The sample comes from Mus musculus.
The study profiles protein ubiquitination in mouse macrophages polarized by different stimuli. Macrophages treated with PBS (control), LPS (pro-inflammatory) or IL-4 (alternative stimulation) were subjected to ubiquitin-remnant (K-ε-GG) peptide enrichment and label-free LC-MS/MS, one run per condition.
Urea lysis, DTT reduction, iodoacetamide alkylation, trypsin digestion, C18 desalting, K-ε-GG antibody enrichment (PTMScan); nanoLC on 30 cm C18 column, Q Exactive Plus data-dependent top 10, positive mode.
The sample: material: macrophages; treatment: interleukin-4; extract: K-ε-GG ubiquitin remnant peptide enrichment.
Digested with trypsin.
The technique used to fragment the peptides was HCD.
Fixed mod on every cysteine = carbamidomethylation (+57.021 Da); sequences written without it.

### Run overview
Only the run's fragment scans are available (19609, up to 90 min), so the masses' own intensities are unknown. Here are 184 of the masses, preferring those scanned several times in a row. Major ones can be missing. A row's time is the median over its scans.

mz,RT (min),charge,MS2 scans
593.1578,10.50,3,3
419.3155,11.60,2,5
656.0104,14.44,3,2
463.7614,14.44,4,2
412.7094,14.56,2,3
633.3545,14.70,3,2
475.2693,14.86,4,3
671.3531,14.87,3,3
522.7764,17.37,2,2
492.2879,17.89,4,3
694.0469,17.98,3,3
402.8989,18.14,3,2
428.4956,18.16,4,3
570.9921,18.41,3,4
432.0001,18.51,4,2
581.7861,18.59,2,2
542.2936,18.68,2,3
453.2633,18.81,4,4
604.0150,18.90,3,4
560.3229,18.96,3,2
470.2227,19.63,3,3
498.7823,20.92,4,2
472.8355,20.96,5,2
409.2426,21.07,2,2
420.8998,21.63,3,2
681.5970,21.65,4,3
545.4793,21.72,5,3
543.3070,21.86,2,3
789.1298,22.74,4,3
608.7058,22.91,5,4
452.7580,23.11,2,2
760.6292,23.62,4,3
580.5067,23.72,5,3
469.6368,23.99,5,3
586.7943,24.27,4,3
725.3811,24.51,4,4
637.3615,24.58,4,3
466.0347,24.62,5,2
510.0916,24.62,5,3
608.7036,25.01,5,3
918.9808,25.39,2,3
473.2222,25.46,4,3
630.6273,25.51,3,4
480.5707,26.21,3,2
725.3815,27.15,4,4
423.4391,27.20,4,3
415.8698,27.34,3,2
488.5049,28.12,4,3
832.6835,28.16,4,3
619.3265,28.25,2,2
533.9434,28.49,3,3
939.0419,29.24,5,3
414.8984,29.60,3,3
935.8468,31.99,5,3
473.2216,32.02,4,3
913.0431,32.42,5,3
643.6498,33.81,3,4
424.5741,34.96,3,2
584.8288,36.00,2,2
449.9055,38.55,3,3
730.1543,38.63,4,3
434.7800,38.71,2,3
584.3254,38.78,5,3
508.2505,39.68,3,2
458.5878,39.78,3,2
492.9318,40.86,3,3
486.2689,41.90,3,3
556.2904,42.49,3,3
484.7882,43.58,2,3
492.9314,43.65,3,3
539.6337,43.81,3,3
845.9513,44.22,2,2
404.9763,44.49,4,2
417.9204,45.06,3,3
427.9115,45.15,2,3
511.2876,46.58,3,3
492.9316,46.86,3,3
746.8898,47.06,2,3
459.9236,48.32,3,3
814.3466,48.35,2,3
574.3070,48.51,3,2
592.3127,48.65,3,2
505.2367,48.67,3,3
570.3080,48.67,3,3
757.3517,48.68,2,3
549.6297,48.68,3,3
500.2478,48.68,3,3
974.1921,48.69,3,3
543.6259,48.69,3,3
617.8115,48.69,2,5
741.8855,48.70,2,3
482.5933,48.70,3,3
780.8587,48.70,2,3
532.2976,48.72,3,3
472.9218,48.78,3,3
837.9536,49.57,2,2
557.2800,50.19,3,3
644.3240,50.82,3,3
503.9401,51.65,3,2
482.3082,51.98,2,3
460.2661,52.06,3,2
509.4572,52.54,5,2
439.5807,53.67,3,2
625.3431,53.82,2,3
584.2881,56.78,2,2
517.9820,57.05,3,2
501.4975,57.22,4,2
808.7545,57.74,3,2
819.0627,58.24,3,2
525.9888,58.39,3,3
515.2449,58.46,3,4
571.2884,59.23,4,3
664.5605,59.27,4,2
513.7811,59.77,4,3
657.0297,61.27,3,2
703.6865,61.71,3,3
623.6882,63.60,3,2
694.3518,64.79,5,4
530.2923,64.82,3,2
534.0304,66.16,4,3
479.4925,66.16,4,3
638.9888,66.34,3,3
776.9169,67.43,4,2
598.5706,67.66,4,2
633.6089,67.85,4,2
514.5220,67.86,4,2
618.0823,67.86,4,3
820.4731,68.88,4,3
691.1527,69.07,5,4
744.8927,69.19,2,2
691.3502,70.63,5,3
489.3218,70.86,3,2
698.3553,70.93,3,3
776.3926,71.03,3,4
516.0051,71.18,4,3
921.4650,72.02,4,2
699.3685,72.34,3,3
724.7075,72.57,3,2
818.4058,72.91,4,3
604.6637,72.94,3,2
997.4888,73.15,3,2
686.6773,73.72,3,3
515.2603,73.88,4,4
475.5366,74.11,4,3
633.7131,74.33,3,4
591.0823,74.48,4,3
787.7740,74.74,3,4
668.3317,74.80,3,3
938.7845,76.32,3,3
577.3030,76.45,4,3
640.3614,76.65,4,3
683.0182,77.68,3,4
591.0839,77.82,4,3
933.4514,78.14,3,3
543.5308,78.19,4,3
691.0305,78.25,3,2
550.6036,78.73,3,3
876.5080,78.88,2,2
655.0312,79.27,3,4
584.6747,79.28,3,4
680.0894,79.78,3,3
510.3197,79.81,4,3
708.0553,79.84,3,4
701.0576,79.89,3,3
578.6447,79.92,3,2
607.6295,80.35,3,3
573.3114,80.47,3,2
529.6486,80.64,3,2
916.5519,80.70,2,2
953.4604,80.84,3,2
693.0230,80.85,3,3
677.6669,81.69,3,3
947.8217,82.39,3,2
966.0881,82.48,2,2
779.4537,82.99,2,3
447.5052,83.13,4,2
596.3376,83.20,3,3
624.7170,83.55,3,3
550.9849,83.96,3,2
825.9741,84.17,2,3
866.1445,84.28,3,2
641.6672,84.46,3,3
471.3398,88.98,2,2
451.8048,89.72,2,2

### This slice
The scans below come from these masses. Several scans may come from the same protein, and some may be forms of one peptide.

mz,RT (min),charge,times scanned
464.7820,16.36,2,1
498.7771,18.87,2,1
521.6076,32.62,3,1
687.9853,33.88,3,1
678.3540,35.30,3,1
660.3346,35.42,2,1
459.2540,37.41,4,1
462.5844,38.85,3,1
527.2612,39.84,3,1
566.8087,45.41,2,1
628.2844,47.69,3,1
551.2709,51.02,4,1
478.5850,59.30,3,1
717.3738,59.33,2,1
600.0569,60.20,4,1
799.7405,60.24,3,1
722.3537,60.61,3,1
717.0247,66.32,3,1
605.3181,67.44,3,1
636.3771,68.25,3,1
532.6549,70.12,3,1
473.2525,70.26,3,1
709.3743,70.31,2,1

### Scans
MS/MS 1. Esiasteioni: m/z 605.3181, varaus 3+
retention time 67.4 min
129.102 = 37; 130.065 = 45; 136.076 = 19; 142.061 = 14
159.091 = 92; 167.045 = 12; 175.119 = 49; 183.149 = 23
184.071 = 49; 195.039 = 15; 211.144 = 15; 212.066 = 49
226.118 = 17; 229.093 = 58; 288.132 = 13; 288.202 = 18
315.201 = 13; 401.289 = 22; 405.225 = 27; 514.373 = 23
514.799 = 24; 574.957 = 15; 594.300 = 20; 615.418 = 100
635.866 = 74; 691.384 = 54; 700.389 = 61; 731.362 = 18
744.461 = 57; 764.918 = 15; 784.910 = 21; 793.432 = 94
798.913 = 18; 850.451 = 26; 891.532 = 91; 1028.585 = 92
Ions assigned:
mz,ion
159.091,immonium W
175.119,y1
212.066,b2-17
229.093,b2
288.202,y2
401.289,y3
514.373,y4
514.799,y8(2+)
615.418,y5
635.866,y9(2+)
691.384,y10-18(2+)
700.389,y10(2+)
744.461,y6
784.910,y11-17(2+)
793.432,y11(2+)
850.451,y12(2+)
891.532,y7
1028.585,y8
Leading candidate: NNWEK[GG]HFETLLLR
Match probability: 99%
Source protein: E3 ubiquitin-protein ligase RNF213 (Rnf213, E9Q555)

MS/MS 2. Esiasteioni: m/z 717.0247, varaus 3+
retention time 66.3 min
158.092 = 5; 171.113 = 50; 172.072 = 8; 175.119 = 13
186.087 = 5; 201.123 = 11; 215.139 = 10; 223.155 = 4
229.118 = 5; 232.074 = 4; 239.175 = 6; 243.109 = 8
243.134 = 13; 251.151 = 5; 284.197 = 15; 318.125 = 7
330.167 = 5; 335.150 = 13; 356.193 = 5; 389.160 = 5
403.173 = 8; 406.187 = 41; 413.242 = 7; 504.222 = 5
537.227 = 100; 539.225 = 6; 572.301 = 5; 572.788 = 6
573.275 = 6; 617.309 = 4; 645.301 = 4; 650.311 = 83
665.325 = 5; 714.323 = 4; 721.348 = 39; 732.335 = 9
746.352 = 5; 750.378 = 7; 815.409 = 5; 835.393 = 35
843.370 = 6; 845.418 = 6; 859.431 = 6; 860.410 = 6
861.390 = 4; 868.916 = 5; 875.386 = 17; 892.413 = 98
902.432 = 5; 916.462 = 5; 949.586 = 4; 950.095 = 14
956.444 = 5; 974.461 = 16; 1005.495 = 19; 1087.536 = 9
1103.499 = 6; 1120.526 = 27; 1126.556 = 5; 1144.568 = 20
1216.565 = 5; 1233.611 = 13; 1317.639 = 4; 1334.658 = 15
Ions assigned:
mz,ion
158.092,y1-17
171.113,b2
172.072,internal GN
175.119,y1
186.087,internal NA
201.123,internal LD-28
215.139,internal TL
229.118,internal LD
232.074,internal AC
243.109,internal GNA
243.134,internal LE
284.197,b3
318.125,y2-17
330.167,internal TLD
335.150,y2
356.193,internal IGNA
389.160,y3-17
403.173,internal CK[GG]
406.187,y3
413.242,b4
504.222,internal CK[GG]T
537.227,y4
572.301,internal K[GG]TLD
572.788,b9(2+)
573.275,b5
617.309,y11(2+)
645.301,internal LECK[GG]
650.311,y5
721.348,y6
750.378,b13(2+)
815.409,b6
835.393,y7
860.410,y14-17(2+)
868.916,y14(2+)
875.386,y8-17
892.413,y8
916.462,b7
1005.495,y9
1103.499,y10-17
1120.526,y10
1126.556,b9-18
1144.568,b9
1233.611,y11
1317.639,y12-17
1334.658,y12
Leading candidate: AVLECK[GG]TLDIGNALMACR
Match probability: 99%
Source protein: E3 ubiquitin-protein ligase RNF213 (Rnf213, E9Q555)

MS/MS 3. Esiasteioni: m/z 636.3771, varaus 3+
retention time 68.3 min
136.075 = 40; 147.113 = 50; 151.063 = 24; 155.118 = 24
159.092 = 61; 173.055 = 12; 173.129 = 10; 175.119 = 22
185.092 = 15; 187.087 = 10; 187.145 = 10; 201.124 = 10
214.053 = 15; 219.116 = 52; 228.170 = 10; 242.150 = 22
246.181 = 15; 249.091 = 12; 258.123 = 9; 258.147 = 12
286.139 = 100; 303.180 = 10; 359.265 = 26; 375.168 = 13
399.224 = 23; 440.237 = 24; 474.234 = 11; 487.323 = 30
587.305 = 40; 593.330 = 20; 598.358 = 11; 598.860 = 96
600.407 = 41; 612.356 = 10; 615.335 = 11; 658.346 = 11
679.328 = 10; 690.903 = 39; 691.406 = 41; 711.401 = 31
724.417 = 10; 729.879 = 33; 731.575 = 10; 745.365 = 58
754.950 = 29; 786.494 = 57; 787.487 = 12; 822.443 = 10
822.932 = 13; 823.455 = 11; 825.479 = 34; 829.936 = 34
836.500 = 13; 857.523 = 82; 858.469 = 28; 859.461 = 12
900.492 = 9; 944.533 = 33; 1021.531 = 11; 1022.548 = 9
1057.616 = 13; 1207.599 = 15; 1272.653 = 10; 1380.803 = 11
Ions assigned:
mz,ion
147.113,y1
159.092,immonium W
173.055,b2
185.092,internal PS
228.170,y2-18
242.150,internal LQ
246.181,y2
258.123,internal AW
258.147,a3
286.139,b3
359.265,y3
399.224,b4
487.323,y4
598.860,y9(2+)
600.407,y5
690.903,y11(2+)
691.406,y11(2+)+i
711.401,b7
754.950,y12(2+)
786.494,y6
857.523,y7
1380.803,y11
Leading candidate: GDLLKPSPK[GG]AWLQLVK
Match probability: 99%
Source protein: E3 ubiquitin-protein ligase RNF213 (Rnf213, E9Q555)
Another precursor seems to contribute: M[Oxidation]VQVVKWYLSAFHAGR/3 at m/z 636.67, with y1 175.119, y3 303.180, b3 375.168, y4 440.237, b4 474.234, y5 587.305, y10 1207.599

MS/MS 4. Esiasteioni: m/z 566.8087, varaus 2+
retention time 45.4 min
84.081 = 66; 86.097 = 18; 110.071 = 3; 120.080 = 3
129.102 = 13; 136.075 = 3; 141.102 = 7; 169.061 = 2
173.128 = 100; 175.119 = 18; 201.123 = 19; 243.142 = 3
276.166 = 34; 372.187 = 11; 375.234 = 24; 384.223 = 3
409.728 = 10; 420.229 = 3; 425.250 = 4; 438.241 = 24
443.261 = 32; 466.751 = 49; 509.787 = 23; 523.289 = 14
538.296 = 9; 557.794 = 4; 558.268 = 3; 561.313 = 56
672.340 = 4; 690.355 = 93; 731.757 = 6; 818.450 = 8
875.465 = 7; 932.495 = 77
Ions assigned:
mz,ion
86.097,immonium L/I
173.128,a2
175.119,y1
201.123,b2
276.166,y2
372.187,internal K[GG]E
375.234,y3
425.250,b3-18
443.261,b3
466.751,y6(2+)
523.289,y7(2+)
558.268,internal K[GG]EW
561.313,y4
672.340,y5-18
690.355,y5
932.495,y6
Leading candidate: SLK[GG]EWVTR
Match probability: 99%
Source protein: E3 ubiquitin-protein ligase RNF213 (Rnf213, E9Q555)

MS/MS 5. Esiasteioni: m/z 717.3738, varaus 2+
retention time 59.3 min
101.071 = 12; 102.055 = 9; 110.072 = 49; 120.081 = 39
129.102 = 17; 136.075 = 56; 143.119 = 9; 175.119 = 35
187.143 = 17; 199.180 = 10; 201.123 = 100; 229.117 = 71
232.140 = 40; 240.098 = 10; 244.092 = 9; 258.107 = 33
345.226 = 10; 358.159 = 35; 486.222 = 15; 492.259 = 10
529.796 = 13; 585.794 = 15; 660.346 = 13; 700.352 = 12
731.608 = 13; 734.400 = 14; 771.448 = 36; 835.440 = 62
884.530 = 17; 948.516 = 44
Ions assigned:
mz,ion
101.071,immonium Q
102.055,immonium E
175.119,y1
201.123,a2
229.117,b2
232.140,y2
240.098,internal EQ-18
258.107,internal EQ
345.226,y3
358.159,b3
486.222,b4
492.259,y4
529.796,y8-18(2+)
700.352,b6
734.400,y5
771.448,y6-64
835.440,y6
884.530,y7-64
948.516,y7
Leading candidate: DLEQLTK[GG]M[Oxidation]LGR
Match probability: 99%
Source protein: E3 ubiquitin-protein ligase RNF213 (Rnf213, E9Q555)

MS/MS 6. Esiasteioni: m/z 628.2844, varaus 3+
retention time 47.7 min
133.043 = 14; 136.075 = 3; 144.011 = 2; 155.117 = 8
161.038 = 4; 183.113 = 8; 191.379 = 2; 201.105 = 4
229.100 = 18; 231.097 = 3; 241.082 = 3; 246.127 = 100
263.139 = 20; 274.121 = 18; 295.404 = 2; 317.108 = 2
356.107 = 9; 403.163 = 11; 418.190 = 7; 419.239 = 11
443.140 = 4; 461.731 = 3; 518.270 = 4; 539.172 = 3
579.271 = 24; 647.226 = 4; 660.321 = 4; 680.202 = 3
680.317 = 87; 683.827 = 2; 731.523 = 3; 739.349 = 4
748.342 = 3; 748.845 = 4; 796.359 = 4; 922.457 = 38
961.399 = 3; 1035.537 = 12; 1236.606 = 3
Ions assigned:
mz,ion
133.043,a1
246.127,a2
263.139,y2
274.121,b2
317.108,internal DSN
403.163,b3
419.239,y3
461.731,y6(2+)
518.270,y7(2+)
579.271,y4
647.226,b5
660.321,internal K[GG]TCR
680.317,y5
796.359,y12-18(2+)
922.457,y6
961.399,b8
1035.537,y7
1236.606,y9
Leading candidate: CLEEDSNLK[GG]TCRPF
Match probability: 99%
Source protein: E3 ubiquitin-protein ligase RNF213 (Rnf213, E9Q555)

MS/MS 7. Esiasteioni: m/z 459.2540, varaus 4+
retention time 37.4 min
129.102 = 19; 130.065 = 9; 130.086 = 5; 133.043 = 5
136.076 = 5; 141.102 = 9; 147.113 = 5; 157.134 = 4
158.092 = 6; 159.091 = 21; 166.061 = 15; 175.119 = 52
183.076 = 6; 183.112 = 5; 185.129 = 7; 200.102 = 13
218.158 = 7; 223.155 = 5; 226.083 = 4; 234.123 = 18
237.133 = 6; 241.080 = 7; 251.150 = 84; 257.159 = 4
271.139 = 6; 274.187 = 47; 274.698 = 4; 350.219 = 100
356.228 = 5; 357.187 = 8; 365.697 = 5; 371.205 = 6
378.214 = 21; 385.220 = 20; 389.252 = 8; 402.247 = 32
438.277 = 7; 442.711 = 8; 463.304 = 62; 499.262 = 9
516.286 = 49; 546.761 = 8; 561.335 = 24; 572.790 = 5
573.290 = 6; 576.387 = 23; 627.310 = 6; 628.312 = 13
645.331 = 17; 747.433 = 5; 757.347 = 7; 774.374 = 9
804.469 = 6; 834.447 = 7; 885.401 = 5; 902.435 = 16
Ions assigned:
mz,ion
158.092,y1-17
175.119,y1
223.155,a2
237.133,internal HV
251.150,b2
257.159,y2-17
274.187,y2
350.219,b3
357.187,internal NK[GG]
371.205,internal K[GG]Q
385.220,y3-17
402.247,y3
442.711,y7-18(2+)
463.304,b4
499.262,y4-17
516.286,y4
572.790,y8(2+)
573.290,y8(2+)+i
576.387,b5
628.312,y5-17
645.331,y5
757.347,y6-17
774.374,y6
885.401,y7-17
902.435,y7
Leading candidate: LHVLLNK[GG]QEENQVR
Match probability: 99%
Source protein: E3 ubiquitin-protein ligase RNF213 (Rnf213, E9Q555)

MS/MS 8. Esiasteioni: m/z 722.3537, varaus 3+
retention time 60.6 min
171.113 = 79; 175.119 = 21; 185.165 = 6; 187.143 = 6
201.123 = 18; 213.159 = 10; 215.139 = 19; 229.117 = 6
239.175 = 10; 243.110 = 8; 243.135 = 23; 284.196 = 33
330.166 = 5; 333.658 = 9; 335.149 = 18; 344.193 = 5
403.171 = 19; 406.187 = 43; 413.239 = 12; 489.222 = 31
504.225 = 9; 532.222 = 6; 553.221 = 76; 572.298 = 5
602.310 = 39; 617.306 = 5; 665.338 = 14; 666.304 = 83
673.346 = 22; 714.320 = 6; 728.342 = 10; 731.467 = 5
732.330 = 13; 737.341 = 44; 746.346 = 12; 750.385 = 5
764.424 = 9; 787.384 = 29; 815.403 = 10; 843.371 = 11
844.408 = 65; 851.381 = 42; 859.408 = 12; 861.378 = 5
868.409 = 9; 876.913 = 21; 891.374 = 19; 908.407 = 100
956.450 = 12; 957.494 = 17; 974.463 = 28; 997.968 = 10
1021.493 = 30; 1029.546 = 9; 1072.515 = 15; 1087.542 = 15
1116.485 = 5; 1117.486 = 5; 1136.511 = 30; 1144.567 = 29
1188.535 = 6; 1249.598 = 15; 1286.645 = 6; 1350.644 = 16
Compared with scan 2, this peptide measures about 15.99 Da heavier. Recurring here: scan 2's b3, b4, b6, b9, b13(2+), y1, y2 and y3. Moved by the same mass: scan 2's y4 to 553.221, y5 to 666.304, y6 to 737.341, y7 to 851.381, y8 to 908.407.
Ions assigned:
mz,ion
171.113,b2
175.119,y1
185.165,internal VL-28
187.143,internal TL-28
201.123,internal LD-28
213.159,internal VL
215.139,internal TL
229.117,internal LD
243.110,internal GNA
243.135,internal LE
284.196,b3
330.166,internal TLD
333.658,y5(2+)
335.149,y2
344.193,internal K[GG]T
406.187,y3
413.239,b4
489.222,y4-64
504.225,internal CK[GG]T
553.221,y4
602.310,y5-64
617.306,internal CK[GG]TL
666.304,y5
673.346,y6-64
737.341,y6
750.385,b13(2+)
787.384,y7-64
815.403,b6
844.408,y8-64
851.381,y7
868.409,y14-17(2+)
876.913,y14(2+)
891.374,y8-17
908.407,y8
957.494,y9-64
997.968,y16(2+)
1021.493,y9
1029.546,b8
1072.515,y10-64
1136.511,y10
1144.567,b9
1249.598,y11
1286.645,y12-64
1350.644,y12
Leading candidate: AVLECK[GG]TLDIGNALM[Oxidation]ACR
Match probability: 99%
Source protein: E3 ubiquitin-protein ligase RNF213 (Rnf213, E9Q555)

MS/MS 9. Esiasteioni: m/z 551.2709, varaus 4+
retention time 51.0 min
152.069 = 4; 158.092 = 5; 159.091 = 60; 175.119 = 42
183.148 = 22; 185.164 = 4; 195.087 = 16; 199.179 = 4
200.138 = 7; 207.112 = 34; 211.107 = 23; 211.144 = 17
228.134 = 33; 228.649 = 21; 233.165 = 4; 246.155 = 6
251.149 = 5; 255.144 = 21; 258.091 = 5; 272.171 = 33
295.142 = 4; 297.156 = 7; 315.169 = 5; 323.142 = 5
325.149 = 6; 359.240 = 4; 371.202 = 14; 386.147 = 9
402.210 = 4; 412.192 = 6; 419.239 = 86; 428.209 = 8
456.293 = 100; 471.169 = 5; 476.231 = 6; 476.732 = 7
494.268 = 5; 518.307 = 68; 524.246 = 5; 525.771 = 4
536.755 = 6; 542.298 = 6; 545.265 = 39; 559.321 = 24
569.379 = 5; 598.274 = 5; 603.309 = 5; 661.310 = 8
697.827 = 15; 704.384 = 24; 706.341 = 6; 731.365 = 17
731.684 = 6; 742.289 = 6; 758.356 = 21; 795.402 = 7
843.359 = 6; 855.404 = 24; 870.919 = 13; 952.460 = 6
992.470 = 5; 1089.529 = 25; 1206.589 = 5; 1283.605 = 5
Ions assigned:
mz,ion
158.092,y1-17
159.091,immonium W
175.119,y1
195.087,internal GH
200.138,a2
211.107,b2-17
228.134,b2
251.149,y4-17(2+)
255.144,y2-17
258.091,internal PC
272.171,y2
297.156,b3-18
315.169,b3
371.202,internal K[GG]Q
386.147,internal PCQ
402.210,y3-17
419.239,y3
518.307,y4
536.755,y8-17(2+)
545.265,y8(2+)
697.827,y11-17(2+)
704.384,y5
706.341,y11(2+)
870.919,y13(2+)
992.470,y7
1089.529,y8
1283.605,y10
Leading candidate: VQSFSK[GG]QGHPCQWVFPR
Match probability: 99%
Source protein: E3 ubiquitin-protein ligase RNF213 (Rnf213, E9Q555)

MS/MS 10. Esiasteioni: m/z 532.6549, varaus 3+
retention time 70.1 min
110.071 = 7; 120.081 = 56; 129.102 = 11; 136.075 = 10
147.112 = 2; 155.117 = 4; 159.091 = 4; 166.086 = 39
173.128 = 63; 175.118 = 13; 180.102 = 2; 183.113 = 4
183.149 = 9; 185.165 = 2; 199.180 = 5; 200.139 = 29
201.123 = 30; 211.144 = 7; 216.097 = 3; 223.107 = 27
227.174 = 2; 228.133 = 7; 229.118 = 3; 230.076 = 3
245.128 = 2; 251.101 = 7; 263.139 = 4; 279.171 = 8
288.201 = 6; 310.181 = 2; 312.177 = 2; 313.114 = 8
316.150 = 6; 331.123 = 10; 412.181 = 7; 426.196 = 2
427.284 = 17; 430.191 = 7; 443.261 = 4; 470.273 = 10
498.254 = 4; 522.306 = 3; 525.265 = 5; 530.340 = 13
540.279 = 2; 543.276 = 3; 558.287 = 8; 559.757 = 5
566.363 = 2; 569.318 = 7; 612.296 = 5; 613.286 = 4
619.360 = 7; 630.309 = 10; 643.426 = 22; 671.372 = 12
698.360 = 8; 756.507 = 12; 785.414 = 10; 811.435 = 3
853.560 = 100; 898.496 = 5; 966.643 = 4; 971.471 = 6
Ions assigned:
mz,ion
173.128,a2
175.118,y1
183.113,b2-18
183.149,internal LP-28
199.180,internal LL-28
201.123,b2
211.144,internal LP
216.097,internal NT
227.174,internal LL
230.076,internal DN
288.201,y2
313.114,internal DNT-18
331.123,internal DNT
427.284,y6(2+)
430.191,internal VDNT
530.340,y3
566.363,internal PLLK[GG]
612.296,b6-18
613.286,b6-17
630.309,b6
643.426,y4
756.507,y5
853.560,y6
966.643,y7
Leading candidate: SLVDNTLPLLK[GG]IR
Match probability: 99%
Source protein: E3 ubiquitin-protein ligase RNF213 (Rnf213, E9Q555)

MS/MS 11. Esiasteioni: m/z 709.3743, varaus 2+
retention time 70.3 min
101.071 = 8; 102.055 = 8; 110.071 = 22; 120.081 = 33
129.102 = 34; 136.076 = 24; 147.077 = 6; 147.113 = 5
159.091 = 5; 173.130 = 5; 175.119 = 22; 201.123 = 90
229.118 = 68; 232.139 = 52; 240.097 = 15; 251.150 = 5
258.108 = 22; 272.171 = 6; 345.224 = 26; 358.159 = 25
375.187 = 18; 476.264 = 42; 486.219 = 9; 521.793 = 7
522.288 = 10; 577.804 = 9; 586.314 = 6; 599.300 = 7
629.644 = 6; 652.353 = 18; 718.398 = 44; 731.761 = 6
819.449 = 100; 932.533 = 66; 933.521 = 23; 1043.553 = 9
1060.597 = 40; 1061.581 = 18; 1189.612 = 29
Relative to scan 5, this peptide measures about 16.00 Da lighter. The peaks in common include scan 5's b2, b3, b4, y1, y2 and y3. Shifted by that mass: scan 5's y4 to 476.264, y5 to 718.398, y6 to 819.449, y7 to 932.533.
Ions assigned:
mz,ion
101.071,immonium Q
102.055,immonium E
175.119,y1
201.123,a2
229.118,b2
232.139,y2
240.097,internal EQ-18
258.108,internal EQ
345.224,y3
358.159,b3
476.264,y4
486.219,b4
521.793,y8-18(2+)
522.288,y8-17(2+)
586.314,y9-18(2+)
599.300,b5
718.398,y5
819.449,y6
932.533,y7
1043.553,y8-17
1060.597,y8
Leading candidate: DLEQLTK[GG]MLGR
Match probability: 99%
Source protein: E3 ubiquitin-protein ligase RNF213 (Rnf213, E9Q555)

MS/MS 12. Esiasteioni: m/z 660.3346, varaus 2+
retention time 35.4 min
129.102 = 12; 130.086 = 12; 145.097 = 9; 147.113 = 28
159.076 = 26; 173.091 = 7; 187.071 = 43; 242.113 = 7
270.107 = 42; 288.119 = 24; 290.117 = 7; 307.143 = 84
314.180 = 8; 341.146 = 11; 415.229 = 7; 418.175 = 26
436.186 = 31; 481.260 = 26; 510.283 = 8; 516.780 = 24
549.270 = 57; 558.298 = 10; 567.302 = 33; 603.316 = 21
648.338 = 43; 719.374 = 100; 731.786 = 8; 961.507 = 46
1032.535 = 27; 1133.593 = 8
Ions assigned:
mz,ion
129.102,y1-18
130.086,y1-17
145.097,internal AT-28
147.113,y1
159.076,a2
173.091,internal AT
187.071,b2
270.107,b3-18
288.119,b3
290.117,y2-17
307.143,y2
314.180,internal AK[GG]
341.146,b4-18
415.229,internal TAK[GG]
418.175,y3-18
436.186,y3
481.260,y7(2+)
516.780,y8(2+)
549.270,y4
558.298,y9-18(2+)
567.302,y9(2+)
648.338,y5
719.374,y6
961.507,y7
1133.593,y9
Leading candidate: DATAK[GG]AVLECK
Match probability: 99%
Source protein: E3 ubiquitin-protein ligase RNF213 (Rnf213, E9Q555)

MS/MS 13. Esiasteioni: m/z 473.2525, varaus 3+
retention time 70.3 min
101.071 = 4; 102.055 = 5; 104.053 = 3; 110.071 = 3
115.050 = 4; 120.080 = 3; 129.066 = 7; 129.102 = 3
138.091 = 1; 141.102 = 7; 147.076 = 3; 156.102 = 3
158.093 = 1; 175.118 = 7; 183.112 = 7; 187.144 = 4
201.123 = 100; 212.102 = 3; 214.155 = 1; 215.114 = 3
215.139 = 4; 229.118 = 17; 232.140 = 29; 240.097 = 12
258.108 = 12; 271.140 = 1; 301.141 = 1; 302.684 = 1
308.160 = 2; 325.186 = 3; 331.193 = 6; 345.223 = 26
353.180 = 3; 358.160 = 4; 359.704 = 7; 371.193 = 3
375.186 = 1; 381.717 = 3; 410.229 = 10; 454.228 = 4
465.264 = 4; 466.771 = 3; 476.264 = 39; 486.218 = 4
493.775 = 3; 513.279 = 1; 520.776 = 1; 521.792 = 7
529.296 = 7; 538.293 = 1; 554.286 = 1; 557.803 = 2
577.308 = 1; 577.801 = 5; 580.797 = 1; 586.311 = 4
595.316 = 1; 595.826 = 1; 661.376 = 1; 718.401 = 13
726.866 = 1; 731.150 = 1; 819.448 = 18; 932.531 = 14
Same neutral mass as scan 11, in a different charge state and at about the same time. The peaks in common include scan 11's b4, y1, y2, y3, y4, y5, y6 and y7.
Ions assigned:
mz,ion
101.071,immonium Q
102.055,immonium E
104.053,immonium M
158.093,y1-17
175.118,y1
187.144,internal LT-28
201.123,a2
215.114,y2-17
215.139,internal LT
229.118,b2
232.140,y2
240.097,internal EQ-18
258.108,internal EQ
345.223,y3
353.180,internal LEQ-18
358.160,b3
359.704,y5(2+)
371.193,internal LEQ
410.229,y6(2+)
466.771,y7(2+)
476.264,y4
486.218,b4
521.792,y8-18(2+)
586.311,y9-18(2+)
595.316,y9(2+)
718.401,y5
819.448,y6
932.531,y7
Leading candidate: DLEQLTK[GG]MLGR
Match probability: 99%
Source protein: E3 ubiquitin-protein ligase RNF213 (Rnf213, E9Q555)

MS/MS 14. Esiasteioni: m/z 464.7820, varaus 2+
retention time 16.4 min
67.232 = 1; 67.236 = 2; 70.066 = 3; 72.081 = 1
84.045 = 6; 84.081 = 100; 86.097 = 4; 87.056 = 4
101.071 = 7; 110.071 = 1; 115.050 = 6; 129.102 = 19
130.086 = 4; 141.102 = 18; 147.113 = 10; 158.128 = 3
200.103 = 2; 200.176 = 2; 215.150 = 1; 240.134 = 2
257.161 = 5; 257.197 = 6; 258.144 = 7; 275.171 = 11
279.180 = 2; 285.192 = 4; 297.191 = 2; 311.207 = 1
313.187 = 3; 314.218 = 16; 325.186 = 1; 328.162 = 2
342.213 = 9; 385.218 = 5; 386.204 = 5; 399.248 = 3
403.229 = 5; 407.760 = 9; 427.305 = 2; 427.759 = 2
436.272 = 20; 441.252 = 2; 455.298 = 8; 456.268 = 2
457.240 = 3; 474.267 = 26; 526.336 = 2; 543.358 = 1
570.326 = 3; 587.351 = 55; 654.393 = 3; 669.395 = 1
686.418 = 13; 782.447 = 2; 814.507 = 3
Ions assigned:
mz,ion
72.081,immonium V
84.045,immonium Q-17
84.081,immonium K-17
86.097,immonium L/I
101.071,immonium Q
129.102,y1-18
130.086,y1-17
147.113,y1
200.103,internal AQ
215.150,a1
257.161,y2-18
258.144,y2-17
275.171,y2
313.187,internal IAQ
314.218,a2
325.186,b2-17
328.162,internal AQQ
342.213,b2
385.218,y3-18
386.204,y3-17
403.229,y3
427.305,a3
455.298,b3
456.268,p-17(2+)
457.240,y4-17
474.267,y4
526.336,b4
570.326,y5-17
587.351,y5
654.393,b5
669.395,y6-17
686.418,y6
782.447,b6
Leading candidate: K[GG]VIAQQK
Match probability: 99%
Source protein: E3 ubiquitin-protein ligase RNF213 (Rnf213, E9Q555)

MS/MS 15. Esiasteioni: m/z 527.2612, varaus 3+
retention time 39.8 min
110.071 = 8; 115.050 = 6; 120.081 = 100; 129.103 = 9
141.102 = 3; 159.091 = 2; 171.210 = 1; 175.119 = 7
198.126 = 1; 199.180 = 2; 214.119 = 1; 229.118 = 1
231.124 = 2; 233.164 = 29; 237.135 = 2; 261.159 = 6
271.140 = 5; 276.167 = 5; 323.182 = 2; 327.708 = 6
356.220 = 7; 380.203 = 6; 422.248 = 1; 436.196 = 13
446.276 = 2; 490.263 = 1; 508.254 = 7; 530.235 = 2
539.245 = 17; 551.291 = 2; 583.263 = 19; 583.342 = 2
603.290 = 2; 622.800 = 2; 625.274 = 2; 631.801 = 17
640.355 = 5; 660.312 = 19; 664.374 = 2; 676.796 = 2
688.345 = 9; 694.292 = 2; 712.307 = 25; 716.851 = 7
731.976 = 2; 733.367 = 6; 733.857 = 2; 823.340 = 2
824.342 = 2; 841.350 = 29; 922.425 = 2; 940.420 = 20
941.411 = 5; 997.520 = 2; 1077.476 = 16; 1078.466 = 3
Ions assigned:
mz,ion
110.071,immonium H
120.081,immonium F
175.119,y1
229.118,internal VE
233.164,a2
237.135,internal HV
261.159,b2
276.167,y2
380.203,internal K[GG]H
436.196,y3
530.235,y8-18(2+)
539.245,y8(2+)
583.263,y4
640.355,b4
660.312,y9(2+)
694.292,y5-18
712.307,y5
716.851,y10(2+)
823.340,y6-18
824.342,y6-18+i
841.350,y6
940.420,y7
997.520,b7
1077.476,y8
Leading candidate: FLK[GG]HVEEFCTR
Match probability: 99%
Source protein: E3 ubiquitin-protein ligase RNF213 (Rnf213, E9Q555)

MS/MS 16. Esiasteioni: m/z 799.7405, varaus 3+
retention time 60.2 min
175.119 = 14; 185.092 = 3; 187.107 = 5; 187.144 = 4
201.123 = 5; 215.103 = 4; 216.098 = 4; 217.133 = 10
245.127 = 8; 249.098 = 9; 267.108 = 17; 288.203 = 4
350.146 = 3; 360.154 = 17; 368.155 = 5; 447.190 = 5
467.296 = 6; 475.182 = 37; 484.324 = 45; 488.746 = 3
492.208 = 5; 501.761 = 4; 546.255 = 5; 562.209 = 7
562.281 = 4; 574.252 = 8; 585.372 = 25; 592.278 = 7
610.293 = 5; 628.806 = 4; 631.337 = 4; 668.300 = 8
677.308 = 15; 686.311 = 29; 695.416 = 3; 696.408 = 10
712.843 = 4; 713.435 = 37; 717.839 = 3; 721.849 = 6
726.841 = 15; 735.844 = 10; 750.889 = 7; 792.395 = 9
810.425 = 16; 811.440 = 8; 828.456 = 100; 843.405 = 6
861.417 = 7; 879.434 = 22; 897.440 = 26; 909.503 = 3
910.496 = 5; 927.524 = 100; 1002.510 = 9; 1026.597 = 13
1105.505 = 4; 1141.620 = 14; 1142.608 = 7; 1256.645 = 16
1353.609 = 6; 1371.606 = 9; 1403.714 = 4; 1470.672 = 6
Ions assigned:
mz,ion
175.119,y1
185.092,internal SP
187.107,internal DV-28
201.123,internal SL
215.103,internal DV
217.133,internal PF-28
245.127,internal PF
249.098,b2-18
267.108,b2
288.203,y2
350.146,b3-18
360.154,internal PFD
368.155,b3
447.190,internal SPFD
467.296,y4-17
475.182,internal PFDD
484.324,y4
488.746,b8-18(2+)
562.281,b9-18(2+)
574.252,internal PFDDV
585.372,y5
592.278,b4-18
610.293,b4
677.308,b11-18(2+)
686.311,b11(2+)
695.416,y6-18
696.408,y6-17
713.435,y6
726.841,b12-18(2+)
735.844,b12(2+)
750.889,y13(2+)
792.395,b6-18
828.456,y7
879.434,b7-18
897.440,b7
910.496,y8-17
927.524,y8
1026.597,y9
1141.620,y10
1256.645,y11
1353.609,b11-18
1371.606,b11
1403.714,y12
1470.672,b12
Leading candidate: EHTK[GG]SLSPFDDVVDQTPVIR
Match probability: 99%
Source protein: E3 ubiquitin-protein ligase RNF213 (Rnf213, E9Q555)

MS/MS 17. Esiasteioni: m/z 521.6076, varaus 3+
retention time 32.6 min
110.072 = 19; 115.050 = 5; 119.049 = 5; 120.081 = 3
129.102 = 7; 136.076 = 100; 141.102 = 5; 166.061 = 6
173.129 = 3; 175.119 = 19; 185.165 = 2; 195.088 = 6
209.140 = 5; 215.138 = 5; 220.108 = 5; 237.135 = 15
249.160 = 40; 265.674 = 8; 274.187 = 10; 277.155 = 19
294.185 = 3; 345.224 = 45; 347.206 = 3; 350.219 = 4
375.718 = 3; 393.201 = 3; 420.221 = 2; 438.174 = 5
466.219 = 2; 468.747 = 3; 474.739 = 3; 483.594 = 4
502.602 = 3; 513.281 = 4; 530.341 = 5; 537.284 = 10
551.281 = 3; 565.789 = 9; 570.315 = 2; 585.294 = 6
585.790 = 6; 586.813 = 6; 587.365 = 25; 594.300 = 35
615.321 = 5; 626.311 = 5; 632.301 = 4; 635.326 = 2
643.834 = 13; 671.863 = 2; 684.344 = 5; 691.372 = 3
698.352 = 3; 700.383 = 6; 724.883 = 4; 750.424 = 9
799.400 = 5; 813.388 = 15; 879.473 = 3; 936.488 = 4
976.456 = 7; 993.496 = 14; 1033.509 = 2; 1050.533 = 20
Ions assigned:
mz,ion
110.072,immonium H
136.076,immonium Y
175.119,y1
195.088,internal HG
209.140,internal VH-28
237.135,internal VH
249.160,a2
274.187,y2
277.155,b2
294.185,y4(2+)
345.224,y3
350.219,internal LVH
375.718,y5(2+)
438.174,internal HGNE
513.281,b4
585.294,y9-18(2+)
585.790,y9-17(2+)
587.365,y4
594.300,y9(2+)
635.326,y10-17(2+)
643.834,y10(2+)
684.344,b6
691.372,y11-18(2+)
700.383,y11(2+)
750.424,y5
813.388,b7
879.473,y6
976.456,b8
1033.509,y8-17
1050.533,y8
Leading candidate: YLVHGNEYK[GG]AVR
Match probability: 99%
Source protein: E3 ubiquitin-protein ligase RNF213 (Rnf213, E9Q555)

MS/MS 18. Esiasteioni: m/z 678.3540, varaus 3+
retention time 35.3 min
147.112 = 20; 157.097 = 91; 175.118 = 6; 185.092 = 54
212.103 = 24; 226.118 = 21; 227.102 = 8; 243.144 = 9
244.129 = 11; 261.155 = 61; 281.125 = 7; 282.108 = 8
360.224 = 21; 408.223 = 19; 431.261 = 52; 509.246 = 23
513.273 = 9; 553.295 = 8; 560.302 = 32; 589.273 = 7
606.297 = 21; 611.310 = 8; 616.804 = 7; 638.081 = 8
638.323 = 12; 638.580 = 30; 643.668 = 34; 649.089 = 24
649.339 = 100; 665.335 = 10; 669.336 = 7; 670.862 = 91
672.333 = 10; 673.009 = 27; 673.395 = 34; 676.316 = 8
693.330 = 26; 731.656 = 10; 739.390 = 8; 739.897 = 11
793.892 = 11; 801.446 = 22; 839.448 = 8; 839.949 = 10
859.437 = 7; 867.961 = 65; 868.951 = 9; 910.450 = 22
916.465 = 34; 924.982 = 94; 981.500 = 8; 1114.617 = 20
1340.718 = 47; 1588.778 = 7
Ions assigned:
mz,ion
147.112,y1
157.097,a2
185.092,b2
212.103,internal PN
227.102,internal PE
243.144,y2-18
244.129,y2-17
261.155,y2
281.125,b3-18
282.108,b3-17
360.224,y3
431.261,y4
560.302,y5
606.297,internal PNGSLH
616.804,b11(2+)
649.339,y17(3+)
665.335,a7
670.862,y11(2+)
693.330,b7
739.390,y12(2+)
739.897,y12(2+)+i
801.446,y7
839.448,y14(2+)
839.949,y14(2+)+i
867.961,y15(2+)
916.465,y16-17(2+)
924.982,y16(2+)
1114.617,y9
1340.718,y11
Leading candidate: SPNGSLHPEAK[GG]QLEAVNK
Match probability: 99%
Source protein: E3 ubiquitin-protein ligase RNF213 (Rnf213, E9Q555)

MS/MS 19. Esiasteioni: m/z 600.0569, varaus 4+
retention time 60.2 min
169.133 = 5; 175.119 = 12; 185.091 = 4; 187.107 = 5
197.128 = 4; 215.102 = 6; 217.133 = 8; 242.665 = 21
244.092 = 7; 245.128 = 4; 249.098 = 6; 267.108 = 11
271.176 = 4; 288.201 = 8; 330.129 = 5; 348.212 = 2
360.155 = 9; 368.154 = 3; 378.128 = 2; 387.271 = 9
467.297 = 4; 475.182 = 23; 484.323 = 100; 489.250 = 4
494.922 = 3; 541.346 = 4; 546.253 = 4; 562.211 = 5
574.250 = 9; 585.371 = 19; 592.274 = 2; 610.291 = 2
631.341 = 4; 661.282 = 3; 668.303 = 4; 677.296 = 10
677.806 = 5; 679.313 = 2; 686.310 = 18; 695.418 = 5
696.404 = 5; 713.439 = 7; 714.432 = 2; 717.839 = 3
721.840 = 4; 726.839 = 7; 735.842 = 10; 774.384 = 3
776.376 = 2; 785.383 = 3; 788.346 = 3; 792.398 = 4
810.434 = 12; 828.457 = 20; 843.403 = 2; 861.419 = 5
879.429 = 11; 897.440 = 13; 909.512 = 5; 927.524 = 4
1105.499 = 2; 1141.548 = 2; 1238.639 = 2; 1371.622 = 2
Same neutral mass as scan 16, at another charge and at about the same time. The peaks in common include scan 16's b11(2+), b12(2+), y1, y2, y4, y5, y7 and y8.
Ions assigned:
mz,ion
169.133,internal PV-28
175.119,y1
185.091,internal SP
187.107,internal DV-28
197.128,internal PV
215.102,internal DV
217.133,internal PF-28
242.665,y4(2+)
244.092,internal DQ
245.128,internal PF
249.098,b2-18
267.108,b2
271.176,y2-17
288.201,y2
330.129,internal DDV
348.212,y6-18(2+)
360.155,internal PFD
368.154,b3
378.128,internal FDD
387.271,y3
467.297,y4-17
475.182,internal PFDD
484.323,y4
574.250,internal PFDDV
585.371,y5
610.291,b4
677.296,b11-18(2+)
677.806,b11-17(2+)
679.313,b5-18
686.310,b11(2+)
695.418,y6-18
696.404,y6-17
726.839,b12-18(2+)
735.842,b12(2+)
776.376,b13-18(2+)
785.383,b13(2+)
792.398,b6-18
810.434,y7-18
828.457,y7
879.429,b7-18
897.440,b7
909.512,y8-18
927.524,y8
1141.548,b9
1238.639,y11-18
1371.622,b11
Leading candidate: EHTK[GG]SLSPFDDVVDQTPVIR
Match probability: 99%
Source protein: E3 ubiquitin-protein ligase RNF213 (Rnf213, E9Q555)

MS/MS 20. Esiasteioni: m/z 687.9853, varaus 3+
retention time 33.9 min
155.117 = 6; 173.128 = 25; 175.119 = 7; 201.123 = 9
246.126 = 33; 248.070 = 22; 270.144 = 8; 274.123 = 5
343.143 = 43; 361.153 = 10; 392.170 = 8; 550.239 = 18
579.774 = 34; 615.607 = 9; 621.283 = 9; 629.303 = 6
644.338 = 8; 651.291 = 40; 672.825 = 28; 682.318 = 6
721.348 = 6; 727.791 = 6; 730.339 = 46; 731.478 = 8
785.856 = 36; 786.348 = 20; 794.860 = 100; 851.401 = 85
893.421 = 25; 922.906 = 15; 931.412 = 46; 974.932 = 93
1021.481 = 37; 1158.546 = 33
Ions assigned:
mz,ion
173.128,a2
175.119,y1
201.123,b2
246.126,internal CL-28
248.070,internal SC
274.123,internal CL
343.143,b3-18
361.153,b3
392.170,y3
550.239,y5
579.774,y9(2+)
621.283,y15(3+)
629.303,y10(2+)
651.291,y6
672.825,y11(2+)
730.339,y12(2+)
785.856,y13-18(2+)
786.348,y13-17(2+)
794.860,y13(2+)
851.401,y14(2+)
893.421,y7
922.906,y15-17(2+)
931.412,y15(2+)
974.932,y16(2+)
1021.481,y8
1158.546,y9
Leading candidate: ISCLEDSVHQK[GG]TSAGCR
Match probability: 99%
Source protein: E3 ubiquitin-protein ligase RNF213 (Rnf213, E9Q555)

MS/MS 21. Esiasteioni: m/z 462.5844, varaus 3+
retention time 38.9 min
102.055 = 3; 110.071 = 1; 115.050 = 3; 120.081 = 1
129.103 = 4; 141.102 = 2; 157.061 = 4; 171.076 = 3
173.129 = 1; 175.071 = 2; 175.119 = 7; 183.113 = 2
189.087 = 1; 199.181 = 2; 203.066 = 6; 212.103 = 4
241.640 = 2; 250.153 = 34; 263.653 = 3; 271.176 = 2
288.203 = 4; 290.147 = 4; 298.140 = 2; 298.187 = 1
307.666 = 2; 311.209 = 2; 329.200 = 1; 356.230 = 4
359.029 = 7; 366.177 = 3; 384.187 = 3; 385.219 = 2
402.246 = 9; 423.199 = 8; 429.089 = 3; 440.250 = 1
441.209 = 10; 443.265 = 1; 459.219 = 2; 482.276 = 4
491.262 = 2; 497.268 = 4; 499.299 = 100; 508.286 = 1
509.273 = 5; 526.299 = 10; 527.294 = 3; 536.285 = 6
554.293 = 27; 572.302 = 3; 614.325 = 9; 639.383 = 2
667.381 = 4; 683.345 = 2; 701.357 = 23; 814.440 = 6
Ions assigned:
mz,ion
102.055,a1
175.071,internal SD-28
175.119,y1
189.087,a2
203.066,internal SD
212.103,internal PN
241.640,y4-17(2+)
250.153,y4(2+)
271.176,y2-17
288.203,y2
307.666,y5(2+)
356.230,internal K[GG]I
385.219,y3-17
402.246,y3
441.209,b3-18
459.219,b3
482.276,y4-17
499.299,y4
554.293,b4-18
572.302,b4
614.325,y5
667.381,b5-18
683.345,y6-18
701.357,y6
814.440,y7
Leading candidate: ESK[GG]ILSDPNIR
Match probability: 99%
Source protein: E3 ubiquitin-protein ligase RNF213 (Rnf213, E9Q555)

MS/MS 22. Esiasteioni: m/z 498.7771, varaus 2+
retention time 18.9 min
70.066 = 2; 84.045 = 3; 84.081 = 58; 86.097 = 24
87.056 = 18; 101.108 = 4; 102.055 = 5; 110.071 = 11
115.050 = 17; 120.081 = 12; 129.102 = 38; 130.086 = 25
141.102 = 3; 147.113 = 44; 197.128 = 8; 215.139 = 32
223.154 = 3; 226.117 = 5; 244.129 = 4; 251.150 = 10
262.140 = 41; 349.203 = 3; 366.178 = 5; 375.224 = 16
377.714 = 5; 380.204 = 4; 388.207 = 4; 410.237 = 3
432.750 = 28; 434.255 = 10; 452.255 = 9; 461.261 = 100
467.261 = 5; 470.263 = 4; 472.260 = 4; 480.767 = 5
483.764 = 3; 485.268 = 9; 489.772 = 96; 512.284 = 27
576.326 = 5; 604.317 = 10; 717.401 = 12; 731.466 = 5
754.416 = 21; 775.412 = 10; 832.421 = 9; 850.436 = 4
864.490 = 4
Ions assigned:
mz,ion
84.045,immonium E-18
84.081,immonium K-17
86.097,immonium L/I
101.108,immonium K
102.055,a1
110.071,immonium H
129.102,y1-18
130.086,y1-17
147.113,y1
215.139,a2
223.154,internal HL-28
244.129,y2-18
251.150,internal HL
262.140,y2
366.178,internal HLD
375.224,y3
377.714,y5(2+)
380.204,internal K[GG]H
434.255,y6(2+)
467.261,b3-18
485.268,b3
489.772,p-18(2+)
512.284,y4
604.317,b4-18
717.401,b5-18
754.416,y5
832.421,b6-18
850.436,b6
Leading candidate: ELK[GG]HLDK
Match probability: 98%
Source protein: E3 ubiquitin-protein ligase RNF213 (Rnf213, E9Q555)

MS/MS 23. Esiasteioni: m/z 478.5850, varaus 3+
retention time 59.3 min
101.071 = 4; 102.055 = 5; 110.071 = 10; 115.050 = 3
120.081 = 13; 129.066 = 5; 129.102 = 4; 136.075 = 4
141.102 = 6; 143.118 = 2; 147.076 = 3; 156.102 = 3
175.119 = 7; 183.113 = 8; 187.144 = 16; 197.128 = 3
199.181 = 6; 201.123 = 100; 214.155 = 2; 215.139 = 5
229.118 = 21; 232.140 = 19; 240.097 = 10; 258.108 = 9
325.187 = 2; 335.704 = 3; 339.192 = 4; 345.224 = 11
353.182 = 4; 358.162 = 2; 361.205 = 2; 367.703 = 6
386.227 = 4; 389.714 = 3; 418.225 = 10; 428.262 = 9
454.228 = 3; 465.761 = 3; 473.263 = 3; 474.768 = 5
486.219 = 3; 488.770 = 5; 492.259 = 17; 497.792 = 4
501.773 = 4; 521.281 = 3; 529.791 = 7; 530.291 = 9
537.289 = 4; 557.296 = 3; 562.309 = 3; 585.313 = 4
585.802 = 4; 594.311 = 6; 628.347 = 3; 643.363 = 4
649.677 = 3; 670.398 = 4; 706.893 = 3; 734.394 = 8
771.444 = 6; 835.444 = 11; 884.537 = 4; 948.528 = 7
The same neutral mass as scan 5, at another charge and at about the same time. The peaks in common include that scan's b4, y1, y2, y3, y4, y5, y6 and y7.
Ions assigned:
mz,ion
101.071,immonium Q
102.055,immonium E
175.119,y1
187.144,internal LT-28
197.128,internal LT-18
201.123,a2
215.139,internal LT
229.118,b2
232.140,y2
240.097,internal EQ-18
258.108,internal EQ
335.704,y5-64(2+)
345.224,y3
358.162,b3
367.703,y5(2+)
386.227,y6-64(2+)
418.225,y6(2+)
428.262,y4-64
465.761,y7-18(2+)
474.768,y7(2+)
486.219,b4
492.259,y4
529.791,y8-18(2+)
530.291,y8-18(2+)+i
594.311,y9-18(2+)
670.398,y5-64
734.394,y5
771.444,y6-64
835.444,y6
948.528,y7
Leading candidate: DLEQLTK[GG]M[Oxidation]LGR
Match probability: 99%
Source protein: E3 ubiquitin-protein ligase RNF213 (Rnf213, E9Q555)

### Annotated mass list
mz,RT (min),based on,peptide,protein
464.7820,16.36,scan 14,K[GG]VIAQQK,Rnf213
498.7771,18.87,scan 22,ELK[GG]HLDK,Rnf213
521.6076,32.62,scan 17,YLVHGNEYK[GG]AVR,Rnf213
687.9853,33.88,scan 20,ISCLEDSVHQK[GG]TSAGCR,Rnf213
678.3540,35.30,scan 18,SPNGSLHPEAK[GG]QLEAVNK,Rnf213
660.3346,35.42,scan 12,DATAK[GG]AVLECK,Rnf213
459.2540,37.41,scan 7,LHVLLNK[GG]QEENQVR,Rnf213
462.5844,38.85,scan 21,ESK[GG]ILSDPNIR,Rnf213
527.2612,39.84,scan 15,FLK[GG]HVEEFCTR,Rnf213
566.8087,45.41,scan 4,SLK[GG]EWVTR,Rnf213
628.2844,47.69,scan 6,CLEEDSNLK[GG]TCRPF,Rnf213
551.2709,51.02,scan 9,VQSFSK[GG]QGHPCQWVFPR,Rnf213
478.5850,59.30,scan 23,DLEQLTK[GG]M[Oxidation]LGR,Rnf213
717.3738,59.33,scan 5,DLEQLTK[GG]M[Oxidation]LGR,Rnf213
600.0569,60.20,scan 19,EHTK[GG]SLSPFDDVVDQTPVIR,Rnf213
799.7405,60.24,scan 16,EHTK[GG]SLSPFDDVVDQTPVIR,Rnf213
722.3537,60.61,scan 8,AVLECK[GG]TLDIGNALM[Oxidation]ACR,Rnf213
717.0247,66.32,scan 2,AVLECK[GG]TLDIGNALMACR,Rnf213
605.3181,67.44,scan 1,NNWEK[GG]HFETLLLR,Rnf213
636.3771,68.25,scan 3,GDLLKPSPK[GG]AWLQLVK,Rnf213
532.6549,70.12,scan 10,SLVDNTLPLLK[GG]IR,Rnf213
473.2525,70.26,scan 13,DLEQLTK[GG]MLGR,Rnf213
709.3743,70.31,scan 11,DLEQLTK[GG]MLGR,Rnf213

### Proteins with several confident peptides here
- Scans 1, 2, 3, 4, 5, 6, 7, 8, 9, 10, 11, 12, 13, 14, 15, 16, 17, 18, 19, 20, 21, 22 and 23: 18 peptides of E3 ubiquitin-protein ligase RNF213 (Rnf213, E9Q555). These scans cover residues 3531-3552, 3822-3837, 3908-3921, 4062-4081, 4125-4141, 4208-4218, 4241-4264, 4273-4307, 4331-4348, 4352-4362, 4367-4379, 4570-4580 and 4618-4637 of its 5148 residues.